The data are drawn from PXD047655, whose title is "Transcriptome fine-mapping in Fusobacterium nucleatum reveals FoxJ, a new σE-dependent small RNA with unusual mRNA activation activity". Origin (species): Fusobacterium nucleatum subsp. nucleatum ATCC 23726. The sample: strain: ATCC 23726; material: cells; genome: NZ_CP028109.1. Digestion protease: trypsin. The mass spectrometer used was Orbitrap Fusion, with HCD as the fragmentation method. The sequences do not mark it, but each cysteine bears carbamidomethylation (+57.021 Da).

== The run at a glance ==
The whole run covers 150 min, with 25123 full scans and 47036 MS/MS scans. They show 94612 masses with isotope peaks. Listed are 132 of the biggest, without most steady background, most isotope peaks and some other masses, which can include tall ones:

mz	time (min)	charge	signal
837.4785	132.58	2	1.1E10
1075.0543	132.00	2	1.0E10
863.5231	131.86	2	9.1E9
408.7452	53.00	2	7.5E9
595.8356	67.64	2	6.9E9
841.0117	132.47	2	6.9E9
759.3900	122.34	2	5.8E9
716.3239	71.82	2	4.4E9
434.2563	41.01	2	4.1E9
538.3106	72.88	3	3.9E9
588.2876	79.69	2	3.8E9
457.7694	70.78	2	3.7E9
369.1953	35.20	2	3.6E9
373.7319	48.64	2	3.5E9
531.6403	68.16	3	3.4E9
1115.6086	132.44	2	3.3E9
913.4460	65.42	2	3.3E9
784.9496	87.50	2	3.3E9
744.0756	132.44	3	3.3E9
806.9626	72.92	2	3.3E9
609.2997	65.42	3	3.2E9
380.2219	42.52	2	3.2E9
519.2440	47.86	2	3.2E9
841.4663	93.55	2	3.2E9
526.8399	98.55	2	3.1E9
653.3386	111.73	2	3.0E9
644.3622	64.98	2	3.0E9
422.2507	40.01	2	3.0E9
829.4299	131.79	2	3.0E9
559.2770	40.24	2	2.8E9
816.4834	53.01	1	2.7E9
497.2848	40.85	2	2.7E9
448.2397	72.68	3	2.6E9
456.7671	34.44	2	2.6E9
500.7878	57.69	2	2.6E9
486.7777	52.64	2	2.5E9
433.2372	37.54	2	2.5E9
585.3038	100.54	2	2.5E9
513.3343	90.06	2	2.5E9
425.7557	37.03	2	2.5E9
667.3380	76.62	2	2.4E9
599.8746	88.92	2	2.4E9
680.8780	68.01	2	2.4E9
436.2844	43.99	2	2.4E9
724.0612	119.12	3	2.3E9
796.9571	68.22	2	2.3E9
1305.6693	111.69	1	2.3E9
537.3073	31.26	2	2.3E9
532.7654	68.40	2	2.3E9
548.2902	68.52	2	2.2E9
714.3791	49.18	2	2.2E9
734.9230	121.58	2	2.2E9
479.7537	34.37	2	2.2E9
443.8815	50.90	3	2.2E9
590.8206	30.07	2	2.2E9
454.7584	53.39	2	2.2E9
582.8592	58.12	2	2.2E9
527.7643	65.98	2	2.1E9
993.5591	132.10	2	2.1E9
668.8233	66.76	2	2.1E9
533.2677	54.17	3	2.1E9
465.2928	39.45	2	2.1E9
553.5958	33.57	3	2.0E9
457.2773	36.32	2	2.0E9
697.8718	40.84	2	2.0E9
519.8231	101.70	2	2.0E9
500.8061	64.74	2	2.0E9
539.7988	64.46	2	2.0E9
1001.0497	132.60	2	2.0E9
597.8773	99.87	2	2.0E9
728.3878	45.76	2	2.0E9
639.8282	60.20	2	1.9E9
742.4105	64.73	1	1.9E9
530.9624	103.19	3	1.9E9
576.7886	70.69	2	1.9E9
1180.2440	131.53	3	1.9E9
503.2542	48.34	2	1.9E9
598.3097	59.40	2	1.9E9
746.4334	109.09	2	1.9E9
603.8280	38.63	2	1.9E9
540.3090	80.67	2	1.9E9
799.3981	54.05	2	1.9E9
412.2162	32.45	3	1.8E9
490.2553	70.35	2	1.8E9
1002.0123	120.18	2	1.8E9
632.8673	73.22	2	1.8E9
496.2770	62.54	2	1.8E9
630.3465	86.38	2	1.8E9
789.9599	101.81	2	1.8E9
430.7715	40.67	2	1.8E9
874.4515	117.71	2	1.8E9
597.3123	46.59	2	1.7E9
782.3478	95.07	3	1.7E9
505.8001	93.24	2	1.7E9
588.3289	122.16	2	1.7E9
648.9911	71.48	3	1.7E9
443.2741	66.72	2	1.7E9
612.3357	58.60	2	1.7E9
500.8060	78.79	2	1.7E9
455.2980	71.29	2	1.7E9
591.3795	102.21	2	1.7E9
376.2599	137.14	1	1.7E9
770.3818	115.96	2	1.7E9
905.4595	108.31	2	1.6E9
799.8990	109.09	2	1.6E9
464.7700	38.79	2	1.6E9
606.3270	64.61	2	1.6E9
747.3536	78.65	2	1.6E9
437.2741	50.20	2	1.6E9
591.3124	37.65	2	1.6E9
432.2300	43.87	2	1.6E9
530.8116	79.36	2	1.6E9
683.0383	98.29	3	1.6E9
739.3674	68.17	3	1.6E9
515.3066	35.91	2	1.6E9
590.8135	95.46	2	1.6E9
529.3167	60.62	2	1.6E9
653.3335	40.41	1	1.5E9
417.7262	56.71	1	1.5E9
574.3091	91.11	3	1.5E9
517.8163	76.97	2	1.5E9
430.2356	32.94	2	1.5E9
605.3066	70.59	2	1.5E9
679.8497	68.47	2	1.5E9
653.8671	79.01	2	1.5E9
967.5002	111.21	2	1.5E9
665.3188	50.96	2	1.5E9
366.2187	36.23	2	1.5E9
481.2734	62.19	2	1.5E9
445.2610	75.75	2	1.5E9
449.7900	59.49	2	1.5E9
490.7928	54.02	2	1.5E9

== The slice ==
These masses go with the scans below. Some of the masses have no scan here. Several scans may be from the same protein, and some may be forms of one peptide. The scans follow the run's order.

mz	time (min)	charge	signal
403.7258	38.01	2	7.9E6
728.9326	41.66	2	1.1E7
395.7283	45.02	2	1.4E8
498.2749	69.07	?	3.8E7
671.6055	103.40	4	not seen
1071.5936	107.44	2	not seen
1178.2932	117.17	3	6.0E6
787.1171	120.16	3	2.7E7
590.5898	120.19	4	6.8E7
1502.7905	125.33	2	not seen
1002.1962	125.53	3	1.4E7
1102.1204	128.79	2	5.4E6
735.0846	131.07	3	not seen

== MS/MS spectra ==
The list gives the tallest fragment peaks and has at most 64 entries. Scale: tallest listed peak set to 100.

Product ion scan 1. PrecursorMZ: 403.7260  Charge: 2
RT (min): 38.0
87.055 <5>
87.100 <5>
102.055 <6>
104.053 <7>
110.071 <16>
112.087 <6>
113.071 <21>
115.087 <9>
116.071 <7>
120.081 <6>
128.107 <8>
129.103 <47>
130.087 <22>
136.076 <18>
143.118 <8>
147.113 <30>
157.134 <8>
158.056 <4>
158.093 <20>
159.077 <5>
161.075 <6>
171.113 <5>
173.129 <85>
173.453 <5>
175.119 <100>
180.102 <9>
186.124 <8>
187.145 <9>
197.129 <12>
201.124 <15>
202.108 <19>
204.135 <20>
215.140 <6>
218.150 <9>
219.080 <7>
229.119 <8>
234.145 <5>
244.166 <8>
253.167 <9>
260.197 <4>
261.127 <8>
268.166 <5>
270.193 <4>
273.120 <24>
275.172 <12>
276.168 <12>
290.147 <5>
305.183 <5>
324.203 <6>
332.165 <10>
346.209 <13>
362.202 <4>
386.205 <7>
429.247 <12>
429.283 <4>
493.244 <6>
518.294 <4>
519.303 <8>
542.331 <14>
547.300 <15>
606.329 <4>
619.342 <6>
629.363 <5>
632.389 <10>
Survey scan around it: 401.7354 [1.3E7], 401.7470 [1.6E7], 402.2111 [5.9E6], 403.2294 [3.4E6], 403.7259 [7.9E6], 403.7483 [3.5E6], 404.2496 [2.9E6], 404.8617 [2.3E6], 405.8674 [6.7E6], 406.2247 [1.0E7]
Fragment matches: 104.053 = imm. M, 129.103 = y1-H2O, 130.087 = y1-NH3, 147.113 = y1, 173.129 = a2, 186.124 = y2-H2O, 201.124 = b2, 204.135 = y2, 275.172 = y3, 332.165 = IM[Oxidation]A internal, 346.209 = y4, 429.247 = y5-CH4SO, 493.244 = y5, 542.331 = y6-CH4SO, 606.329 = y6
Putative peptide: SIIM[Oxidation]AAGK [0.99]
From: Bifunctional protein GlmU (glmU, Q8RHM3)

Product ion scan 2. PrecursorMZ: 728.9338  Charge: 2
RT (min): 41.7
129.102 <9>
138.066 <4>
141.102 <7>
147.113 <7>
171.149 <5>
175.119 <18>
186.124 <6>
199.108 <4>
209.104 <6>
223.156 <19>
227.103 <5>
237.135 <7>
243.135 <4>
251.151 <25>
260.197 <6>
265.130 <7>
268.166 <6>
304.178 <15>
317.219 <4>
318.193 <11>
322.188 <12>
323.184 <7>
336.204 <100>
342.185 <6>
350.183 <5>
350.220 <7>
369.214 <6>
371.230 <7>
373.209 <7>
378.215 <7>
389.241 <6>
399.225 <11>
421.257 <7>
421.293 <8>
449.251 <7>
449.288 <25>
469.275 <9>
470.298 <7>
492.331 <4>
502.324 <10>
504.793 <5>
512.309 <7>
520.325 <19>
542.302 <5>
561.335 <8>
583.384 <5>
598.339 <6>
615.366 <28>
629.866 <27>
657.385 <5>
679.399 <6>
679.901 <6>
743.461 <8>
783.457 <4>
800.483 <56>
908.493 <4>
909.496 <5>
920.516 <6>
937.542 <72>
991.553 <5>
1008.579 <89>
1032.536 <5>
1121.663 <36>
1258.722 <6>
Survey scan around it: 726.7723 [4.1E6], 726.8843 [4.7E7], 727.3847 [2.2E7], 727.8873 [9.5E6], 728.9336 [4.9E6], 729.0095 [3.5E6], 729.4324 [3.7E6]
Fragment matches: 171.149 = a2, 175.119 = y1, 186.124 = GK internal, 209.104 = AH internal, 223.156 = HL-CO internal, 237.135 = VH internal, 251.151 = HL internal, 318.193 = b3-H2O, 322.188 = HLA internal, 323.184 = HGK internal, 336.204 = b3, 342.185 = PMI internal, 350.220 = VHL internal, 421.257 = VHLA internal, 421.293 = a4, 449.288 = b4, 469.275 = y8++, 492.331 = a5, 504.793 = y9++, 520.325 = b5, 561.335 = y10++, 598.339 = y5-NH3, 615.366 = y5, 629.866 = y11++, 657.385 = b6, 679.399 = y12++, 679.901 = y12++ isotope, 743.461 = y6, 783.457 = y7-NH3, 800.483 = y7, 920.516 = y8-NH3, 937.542 = y8, 991.553 = y9-NH3, 1008.579 = y9, 1121.663 = y10, 1258.722 = y11
Putative peptide: VVHLAHGKPMIVR [0.99]
From: Bifunctional protein GlmU (glmU, Q8RHM3)

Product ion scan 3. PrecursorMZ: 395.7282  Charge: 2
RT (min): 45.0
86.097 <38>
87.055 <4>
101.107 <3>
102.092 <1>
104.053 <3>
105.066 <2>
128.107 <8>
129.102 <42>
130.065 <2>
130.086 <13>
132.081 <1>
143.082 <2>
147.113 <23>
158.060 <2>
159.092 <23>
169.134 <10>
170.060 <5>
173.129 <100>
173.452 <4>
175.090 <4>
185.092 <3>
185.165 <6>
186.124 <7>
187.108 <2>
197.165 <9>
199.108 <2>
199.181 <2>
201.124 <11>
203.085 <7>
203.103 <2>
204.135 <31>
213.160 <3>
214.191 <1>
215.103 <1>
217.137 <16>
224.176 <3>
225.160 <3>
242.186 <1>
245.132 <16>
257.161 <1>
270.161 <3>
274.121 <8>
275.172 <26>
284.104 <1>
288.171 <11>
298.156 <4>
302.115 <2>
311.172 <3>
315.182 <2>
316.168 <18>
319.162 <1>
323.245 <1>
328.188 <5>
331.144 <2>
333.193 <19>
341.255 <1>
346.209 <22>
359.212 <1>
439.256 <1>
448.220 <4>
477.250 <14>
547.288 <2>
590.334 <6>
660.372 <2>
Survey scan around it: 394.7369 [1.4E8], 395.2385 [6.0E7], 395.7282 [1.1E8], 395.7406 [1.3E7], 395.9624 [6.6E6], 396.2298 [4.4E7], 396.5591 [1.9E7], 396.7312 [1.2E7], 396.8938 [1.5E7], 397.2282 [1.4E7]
Against scan 1, the neutral mass is about 16.00 Da lighter. Recurring here: that scan's b2, y1, y2, y3 and y4. Shifted by that mass: scan 1's y5 to 477.250, y6 to 590.334.
Fragment matches: 86.097 = imm. L/I, 101.107 = imm. K, 104.053 = imm. M, 129.102 = y1-H2O, 130.086 = y1-NH3, 143.082 = AA internal, 147.113 = y1, 173.129 = a2, 175.090 = MA-CO internal, 186.124 = y2-H2O, 187.108 = y2-NH3, 201.124 = b2, 203.085 = MA internal, 204.135 = y2, 217.137 = IM-CO internal, 245.132 = IM internal, 257.161 = y3-H2O, 274.121 = MAA internal, 275.172 = y3, 316.168 = IMA internal, 331.144 = MAAG internal, 346.209 = y4, 477.250 = y5, 590.334 = y6
Putative peptide: SIIMAAGK [0.99]
From: Bifunctional protein GlmU (glmU, Q8RHM3)

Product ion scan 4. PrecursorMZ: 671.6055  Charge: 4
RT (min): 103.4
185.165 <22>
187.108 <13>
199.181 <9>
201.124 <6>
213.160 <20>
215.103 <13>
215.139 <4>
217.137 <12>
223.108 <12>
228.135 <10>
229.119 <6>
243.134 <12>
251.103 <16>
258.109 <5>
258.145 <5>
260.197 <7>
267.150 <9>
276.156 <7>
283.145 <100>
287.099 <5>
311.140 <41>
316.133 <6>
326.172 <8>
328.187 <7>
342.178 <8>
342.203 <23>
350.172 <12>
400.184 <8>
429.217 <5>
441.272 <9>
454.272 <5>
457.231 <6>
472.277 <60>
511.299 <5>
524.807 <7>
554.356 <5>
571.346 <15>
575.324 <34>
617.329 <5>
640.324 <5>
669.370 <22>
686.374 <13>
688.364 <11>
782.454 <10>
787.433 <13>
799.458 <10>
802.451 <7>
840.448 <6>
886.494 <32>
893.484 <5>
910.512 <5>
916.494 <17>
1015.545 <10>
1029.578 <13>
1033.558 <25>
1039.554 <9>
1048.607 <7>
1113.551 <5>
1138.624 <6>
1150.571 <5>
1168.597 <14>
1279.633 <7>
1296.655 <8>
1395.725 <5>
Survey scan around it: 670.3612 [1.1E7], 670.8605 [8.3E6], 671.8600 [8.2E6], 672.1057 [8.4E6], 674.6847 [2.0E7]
Fragment matches: 185.165 = a2, 213.160 = b2, 287.099 = GND internal, 342.203 = b3, 350.172 = VSY internal, 400.184 = LGND internal, 441.272 = b4, 511.299 = y5, 554.356 = b5, 640.324 = y12-NH3++, 669.370 = y7, 782.454 = y8, 840.448 = b8, 893.484 = y9-NH3, 910.512 = y9, 1039.554 = y10, 1113.551 = y21-NH3++, 1168.597 = y11, 1279.633 = y12-NH3, 1296.655 = y12, 1395.725 = y13
Putative peptide: VLEVLGNDVSYVVQEEQLGTGHAVK [0.99]
From: Bifunctional protein GlmU (glmU, Q8RHM3)
Probably mixed in: FYFSIDVPVEK (2+), giving 276.156 = y2, 311.140 = b2, 472.277 = y4, 571.346 = y5, 686.374 = y6, 799.458 = y7, 886.494 = y8, 1033.558 = y9

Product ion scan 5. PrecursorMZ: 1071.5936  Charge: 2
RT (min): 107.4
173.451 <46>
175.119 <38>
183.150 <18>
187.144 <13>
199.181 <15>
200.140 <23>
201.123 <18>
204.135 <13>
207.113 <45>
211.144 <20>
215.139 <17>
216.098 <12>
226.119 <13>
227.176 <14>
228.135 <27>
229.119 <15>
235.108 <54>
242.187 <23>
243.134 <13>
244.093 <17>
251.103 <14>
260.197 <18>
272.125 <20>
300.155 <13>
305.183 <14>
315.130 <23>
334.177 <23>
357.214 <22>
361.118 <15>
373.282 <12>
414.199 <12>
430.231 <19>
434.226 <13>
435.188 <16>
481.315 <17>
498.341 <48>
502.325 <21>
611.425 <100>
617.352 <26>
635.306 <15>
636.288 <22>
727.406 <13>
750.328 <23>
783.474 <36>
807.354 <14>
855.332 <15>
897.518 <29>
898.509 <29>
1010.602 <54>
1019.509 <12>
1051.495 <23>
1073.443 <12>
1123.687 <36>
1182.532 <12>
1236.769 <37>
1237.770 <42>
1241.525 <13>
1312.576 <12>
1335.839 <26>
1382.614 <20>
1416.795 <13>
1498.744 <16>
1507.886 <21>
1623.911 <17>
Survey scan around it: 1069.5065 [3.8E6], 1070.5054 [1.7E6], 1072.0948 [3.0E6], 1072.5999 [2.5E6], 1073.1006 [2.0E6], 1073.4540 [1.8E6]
Fragment matches: 175.119 = y1, 242.187 = b2, 272.125 = GDV internal, 357.214 = b3, 481.315 = y4-NH3, 498.341 = y4, 611.425 = y5, 635.306 = b5, 783.474 = y7, 807.354 = b7, 897.518 = y8, 1010.602 = y9, 1019.509 = b9, 1123.687 = y10, 1236.769 = y11, 1237.770 = y11 isotope, 1335.839 = y12, 1507.886 = y14
Putative peptide: IKDYDGDVLIINGDIPLIR [0.99]
From: Bifunctional protein GlmU (glmU, Q8RHM3)

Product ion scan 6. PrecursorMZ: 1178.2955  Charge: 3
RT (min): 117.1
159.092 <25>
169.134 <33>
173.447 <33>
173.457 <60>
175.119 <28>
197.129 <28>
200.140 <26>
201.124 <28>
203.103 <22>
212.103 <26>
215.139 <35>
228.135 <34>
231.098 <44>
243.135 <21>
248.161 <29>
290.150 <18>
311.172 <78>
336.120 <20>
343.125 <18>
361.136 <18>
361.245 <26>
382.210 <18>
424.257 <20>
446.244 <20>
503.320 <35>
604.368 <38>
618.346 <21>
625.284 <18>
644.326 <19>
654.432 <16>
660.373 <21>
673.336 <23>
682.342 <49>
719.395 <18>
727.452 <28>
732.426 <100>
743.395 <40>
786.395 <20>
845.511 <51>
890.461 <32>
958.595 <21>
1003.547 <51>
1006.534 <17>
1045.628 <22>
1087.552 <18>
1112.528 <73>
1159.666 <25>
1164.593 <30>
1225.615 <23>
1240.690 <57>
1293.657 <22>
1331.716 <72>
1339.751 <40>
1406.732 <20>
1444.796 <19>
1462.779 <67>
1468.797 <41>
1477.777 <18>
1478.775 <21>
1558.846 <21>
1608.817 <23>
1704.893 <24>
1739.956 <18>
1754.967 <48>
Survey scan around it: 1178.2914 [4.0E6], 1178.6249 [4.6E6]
Fragment matches: 203.103 = a2, 231.098 = b2, 248.161 = y2, 311.172 = PVN internal, 361.136 = GSDT internal, 361.245 = y3, 382.210 = APVN internal, 424.257 = PVNI internal, 604.368 = y6, 644.326 = b6, 673.336 = b13-H2O++, 682.342 = b13++, 732.426 = y8, 743.395 = b7, 845.511 = y9, 890.461 = b8, 958.595 = y10, 1003.547 = b9, 1045.628 = y11, 1159.666 = y12, 1331.716 = y14, 1444.796 = y15, 1558.846 = y16, 1754.967 = y18
Putative peptide: TEIGKDVFIGSDTMLVAPVNIGDNSLIGAGSVITK picked at isotope +1 [0.90]
From: Bifunctional protein GlmU (glmU, Q8RHM3)

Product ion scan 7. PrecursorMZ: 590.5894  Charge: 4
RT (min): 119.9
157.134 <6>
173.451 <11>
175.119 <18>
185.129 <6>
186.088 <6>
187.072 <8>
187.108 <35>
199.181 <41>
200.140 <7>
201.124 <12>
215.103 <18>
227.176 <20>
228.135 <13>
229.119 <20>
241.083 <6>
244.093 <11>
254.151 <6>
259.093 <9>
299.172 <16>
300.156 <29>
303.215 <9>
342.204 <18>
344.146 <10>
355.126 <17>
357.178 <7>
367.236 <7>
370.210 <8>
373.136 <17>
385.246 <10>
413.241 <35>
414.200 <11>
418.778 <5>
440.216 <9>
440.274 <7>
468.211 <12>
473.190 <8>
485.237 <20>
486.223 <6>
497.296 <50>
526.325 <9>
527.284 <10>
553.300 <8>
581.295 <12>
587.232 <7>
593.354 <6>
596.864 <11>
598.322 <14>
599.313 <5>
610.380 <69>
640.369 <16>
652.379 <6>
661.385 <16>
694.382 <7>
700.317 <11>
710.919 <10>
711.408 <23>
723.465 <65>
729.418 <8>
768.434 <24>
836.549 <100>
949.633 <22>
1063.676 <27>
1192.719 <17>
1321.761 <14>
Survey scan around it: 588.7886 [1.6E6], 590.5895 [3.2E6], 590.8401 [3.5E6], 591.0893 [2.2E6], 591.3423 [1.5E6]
Fragment matches: 157.134 = AL-CO internal, 175.119 = y1, 185.129 = AL internal, 186.088 = NA internal, 187.072 = DA internal, 187.108 = DV-CO internal, 199.181 = a2, 200.140 = LN-CO internal, 201.124 = ID-CO internal, 215.103 = DV internal, 227.176 = b2, 228.135 = LN internal, 229.119 = ID internal, 241.083 = EE-H2O internal, 244.093 = EN internal, 259.093 = EE internal, 299.172 = ALN internal, 300.156 = IDA internal, 303.215 = y2, 342.204 = b3, 344.146 = DVE internal, 355.126 = EEN-H2O internal, 357.178 = ENI internal, 370.210 = ALNA internal, 373.136 = EEN internal, 385.246 = a4, 413.241 = b4, 414.200 = DALN internal, 418.778 = y7++, 440.274 = y3, 473.190 = DVEE internal, 486.223 = EENI internal, 497.296 = y4, 526.325 = b5, 593.354 = y5-NH3, 596.864 = y10++, 610.380 = y5, 640.369 = b6, 652.379 = y11-H2O++, 661.385 = y11++, 694.382 = b7-NH3, 710.919 = y12++, 711.408 = b7, 723.465 = y6, 768.434 = y13++, 836.549 = y7, 949.633 = y8, 1063.676 = y9, 1192.719 = y10, 1321.761 = y11
Putative peptide: IIDALNALDVEENILILGHKR [0.99]
From: a variant or close relative of Bifunctional protein GlmU (glmU, Q8RHM3)

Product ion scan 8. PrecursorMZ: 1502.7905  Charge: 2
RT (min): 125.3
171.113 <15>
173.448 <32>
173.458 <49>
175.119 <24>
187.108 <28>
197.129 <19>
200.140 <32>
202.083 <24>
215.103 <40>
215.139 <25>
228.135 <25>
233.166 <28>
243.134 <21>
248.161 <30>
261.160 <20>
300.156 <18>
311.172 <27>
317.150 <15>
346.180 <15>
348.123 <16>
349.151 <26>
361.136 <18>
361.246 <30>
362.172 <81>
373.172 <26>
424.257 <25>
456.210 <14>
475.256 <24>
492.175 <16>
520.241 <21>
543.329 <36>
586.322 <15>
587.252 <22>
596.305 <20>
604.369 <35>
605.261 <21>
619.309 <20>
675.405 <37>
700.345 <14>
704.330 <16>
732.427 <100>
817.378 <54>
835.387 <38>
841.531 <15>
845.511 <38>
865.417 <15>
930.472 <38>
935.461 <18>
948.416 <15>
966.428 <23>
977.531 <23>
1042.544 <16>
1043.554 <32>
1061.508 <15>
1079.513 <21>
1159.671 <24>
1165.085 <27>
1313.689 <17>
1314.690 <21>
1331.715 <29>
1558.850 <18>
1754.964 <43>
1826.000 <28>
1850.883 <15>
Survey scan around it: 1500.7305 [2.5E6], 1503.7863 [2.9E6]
Fragment matches: 171.113 = IG internal, 187.108 = a2, 197.129 = PV internal, 200.140 = NI-CO internal, 202.083 = NS internal, 215.103 = b2, 215.139 = IT internal, 228.135 = NI internal, 233.166 = FI-CO internal, 248.161 = y2, 261.160 = FI internal, 311.172 = PVN internal, 346.180 = TML internal, 348.123 = DTM internal, 361.136 = GSDT internal, 361.246 = y3, 362.172 = b3, 373.172 = IGSD internal, 424.257 = PVNI internal, 475.256 = b4, 596.305 = PVNIGD internal, 604.369 = y6, 619.309 = b6, 675.405 = y7, 732.427 = y8, 817.378 = b8-H2O, 835.387 = b8, 845.511 = y9, 948.416 = b9-H2O, 966.428 = b9, 1061.508 = b10-H2O, 1079.513 = b10, 1159.671 = y12, 1314.690 = y14-NH3, 1331.715 = y14, 1558.850 = y16, 1754.964 = y18, 1826.000 = y19
Putative peptide: DVFIGSDTMLVAPVNIGDNSLIGAGSVITK picked at isotope +1 [0.90]
From: Bifunctional protein GlmU (glmU, Q8RHM3)

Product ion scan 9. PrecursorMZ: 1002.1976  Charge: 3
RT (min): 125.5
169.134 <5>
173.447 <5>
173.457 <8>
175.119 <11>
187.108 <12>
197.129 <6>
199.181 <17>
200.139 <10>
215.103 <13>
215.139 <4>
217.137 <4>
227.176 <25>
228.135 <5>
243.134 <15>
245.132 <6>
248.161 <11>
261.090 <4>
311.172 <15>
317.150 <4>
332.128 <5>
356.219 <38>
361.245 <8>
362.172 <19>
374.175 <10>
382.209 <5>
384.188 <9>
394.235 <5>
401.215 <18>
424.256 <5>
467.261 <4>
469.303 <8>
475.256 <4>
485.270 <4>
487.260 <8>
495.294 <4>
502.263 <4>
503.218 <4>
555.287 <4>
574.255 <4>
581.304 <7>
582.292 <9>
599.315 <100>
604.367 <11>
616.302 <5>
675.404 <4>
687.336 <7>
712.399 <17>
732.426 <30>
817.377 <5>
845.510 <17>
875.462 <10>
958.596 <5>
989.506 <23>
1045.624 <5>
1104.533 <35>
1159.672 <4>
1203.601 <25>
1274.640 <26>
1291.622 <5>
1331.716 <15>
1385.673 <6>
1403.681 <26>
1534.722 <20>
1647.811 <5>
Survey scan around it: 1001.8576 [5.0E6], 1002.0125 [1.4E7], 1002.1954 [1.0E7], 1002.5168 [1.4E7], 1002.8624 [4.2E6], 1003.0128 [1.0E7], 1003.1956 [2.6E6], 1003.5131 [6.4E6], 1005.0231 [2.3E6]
Fragment matches: 187.108 = a2, 215.103 = b2, 248.161 = y2, 311.172 = PVN internal, 361.245 = y3, 362.172 = b3, 382.209 = APVN internal, 424.256 = PVNI internal, 475.256 = b4, 604.367 = y6, 675.404 = y7, 732.426 = y8, 817.377 = b8-H2O, 845.510 = y9, 958.596 = y10, 1045.624 = y11, 1159.672 = y12, 1331.716 = y14
Putative peptide: DVFIGSDTMLVAPVNIGDNSLIGAGSVITK picked at isotope +1 [0.90]
From: Bifunctional protein GlmU (glmU, Q8RHM3)
Probably mixed in: ILELMEAVDNYIPTPER (2+), giving 175.119 = y1, 227.176 = b2, 356.219 = b3, 401.215 = y3, 469.303 = b4, 502.263 = y4, 599.315 = y5, 712.399 = y6, 875.462 = y7, 989.506 = y8, 1104.533 = y9, 1203.601 = y10, 1274.640 = y11, 1291.622 = b11, 1403.681 = y12, 1534.722 = y13, 1647.811 = y14

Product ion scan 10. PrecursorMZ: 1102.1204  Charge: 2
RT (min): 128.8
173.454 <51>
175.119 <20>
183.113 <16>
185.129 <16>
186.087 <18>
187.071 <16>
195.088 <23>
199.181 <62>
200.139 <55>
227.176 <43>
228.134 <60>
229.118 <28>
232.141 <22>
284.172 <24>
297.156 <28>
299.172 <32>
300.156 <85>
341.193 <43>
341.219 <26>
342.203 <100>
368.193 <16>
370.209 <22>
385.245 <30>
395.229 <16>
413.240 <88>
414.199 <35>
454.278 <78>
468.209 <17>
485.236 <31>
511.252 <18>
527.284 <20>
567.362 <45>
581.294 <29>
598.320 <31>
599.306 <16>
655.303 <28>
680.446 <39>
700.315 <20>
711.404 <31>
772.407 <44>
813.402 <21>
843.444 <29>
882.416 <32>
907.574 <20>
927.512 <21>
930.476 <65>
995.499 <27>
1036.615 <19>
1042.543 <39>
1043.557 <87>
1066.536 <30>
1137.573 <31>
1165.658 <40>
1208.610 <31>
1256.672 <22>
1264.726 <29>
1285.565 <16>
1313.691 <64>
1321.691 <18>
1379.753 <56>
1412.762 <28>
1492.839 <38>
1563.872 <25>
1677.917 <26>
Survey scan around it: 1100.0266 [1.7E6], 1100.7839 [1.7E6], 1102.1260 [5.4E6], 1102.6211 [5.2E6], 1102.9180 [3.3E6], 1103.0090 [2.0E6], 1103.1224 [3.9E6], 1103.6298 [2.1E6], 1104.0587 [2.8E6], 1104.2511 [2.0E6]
Relative to scan 7, the neutral mass is about 156.10 Da lighter. Recurring here: that scan's b2, b3, b4 and b7. Shifted by that mass: that scan's y3 to 284.172 (y2 here), y4 to 341.193 (y3 here), y5 to 454.278 (y4 here), y6 to 567.362 (y5 here), y7 to 680.446 (y6 here).
Fragment matches: 199.181 = a2, 227.176 = b2, 284.172 = y2, 299.172 = ALN internal, 300.156 = IDA internal, 341.193 = y3, 341.219 = NIL internal, 342.203 = b3, 370.209 = ALNA internal, 385.245 = a4, 395.229 = b4-H2O, 413.240 = b4, 414.199 = DALN internal, 454.278 = y4, 567.362 = y5, 680.446 = y6, 711.404 = b7, 907.574 = y8, 1036.615 = y9, 1165.658 = y10, 1264.726 = y11, 1379.753 = y12, 1492.839 = y13, 1563.872 = y14, 1677.917 = y15
Putative peptide: IIDALNALDVEENILILGHK [0.99]
From: a variant or close relative of Bifunctional protein GlmU (glmU, Q8RHM3)

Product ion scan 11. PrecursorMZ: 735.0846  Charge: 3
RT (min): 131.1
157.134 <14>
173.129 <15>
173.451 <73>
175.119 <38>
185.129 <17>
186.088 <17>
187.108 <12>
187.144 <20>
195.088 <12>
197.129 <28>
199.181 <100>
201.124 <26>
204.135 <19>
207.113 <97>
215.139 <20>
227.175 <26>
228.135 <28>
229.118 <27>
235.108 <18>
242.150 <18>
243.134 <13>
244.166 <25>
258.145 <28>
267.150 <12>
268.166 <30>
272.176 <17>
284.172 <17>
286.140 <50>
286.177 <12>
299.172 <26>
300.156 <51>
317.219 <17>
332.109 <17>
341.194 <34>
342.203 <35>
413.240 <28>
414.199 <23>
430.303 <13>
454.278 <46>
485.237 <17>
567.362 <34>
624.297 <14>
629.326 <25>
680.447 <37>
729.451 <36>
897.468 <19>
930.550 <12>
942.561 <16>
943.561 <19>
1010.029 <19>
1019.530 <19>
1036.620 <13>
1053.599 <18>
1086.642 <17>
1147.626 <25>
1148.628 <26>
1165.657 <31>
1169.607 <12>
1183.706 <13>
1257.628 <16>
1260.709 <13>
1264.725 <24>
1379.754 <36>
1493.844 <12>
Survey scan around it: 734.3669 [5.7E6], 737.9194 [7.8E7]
Same neutral mass as scan 10, in a different charge state, but 2 min later. Recurring here: scan 10's y3, y4, y5, y6, y9, y10, y11 and y12.
Fragment matches: 199.181 = a2, 227.175 = b2, 284.172 = y2, 299.172 = ALN internal, 300.156 = IDA internal, 341.194 = y3, 342.203 = b3, 413.240 = b4, 414.199 = DALN internal, 454.278 = y4, 567.362 = y5, 680.447 = y6, 1036.620 = y9, 1148.628 = y10-NH3, 1165.657 = y10, 1264.725 = y11, 1379.754 = y12
Putative peptide: IIDALNALDVEENILILGHK [0.99]
From: a variant or close relative of Bifunctional protein GlmU (glmU, Q8RHM3)

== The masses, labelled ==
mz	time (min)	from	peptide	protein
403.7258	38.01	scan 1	SIIM[Oxidation]AAGK	glmU
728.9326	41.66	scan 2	VVHLAHGKPMIVR	glmU
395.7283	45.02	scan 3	SIIMAAGK	glmU
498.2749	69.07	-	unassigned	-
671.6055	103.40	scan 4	VLEVLGNDVSYVVQEEQLGTGHAVK	glmU
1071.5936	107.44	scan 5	IKDYDGDVLIINGDIPLIR	glmU
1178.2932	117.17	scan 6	TEIGKDVFIGSDTMLVAPVNIGDNSLIGAGSVITK picked at isotope +1	glmU
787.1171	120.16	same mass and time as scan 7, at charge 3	IIDALNALDVEENILILGHKR	a variant or close relative of glmU
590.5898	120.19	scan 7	IIDALNALDVEENILILGHKR	a variant or close relative of glmU
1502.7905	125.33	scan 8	DVFIGSDTMLVAPVNIGDNSLIGAGSVITK picked at isotope +1	glmU
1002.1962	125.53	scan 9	DVFIGSDTMLVAPVNIGDNSLIGAGSVITK picked at isotope +1	glmU
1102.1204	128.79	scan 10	IIDALNALDVEENILILGHK	a variant or close relative of glmU
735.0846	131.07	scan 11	IIDALNALDVEENILILGHK	a variant or close relative of glmU

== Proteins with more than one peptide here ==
- Scans 1, 2, 3, 4, 5, 6, 7, 8, 9, 10 and 11: 8 peptides of Bifunctional protein GlmU (glmU, Q8RHM3) or of its close relatives.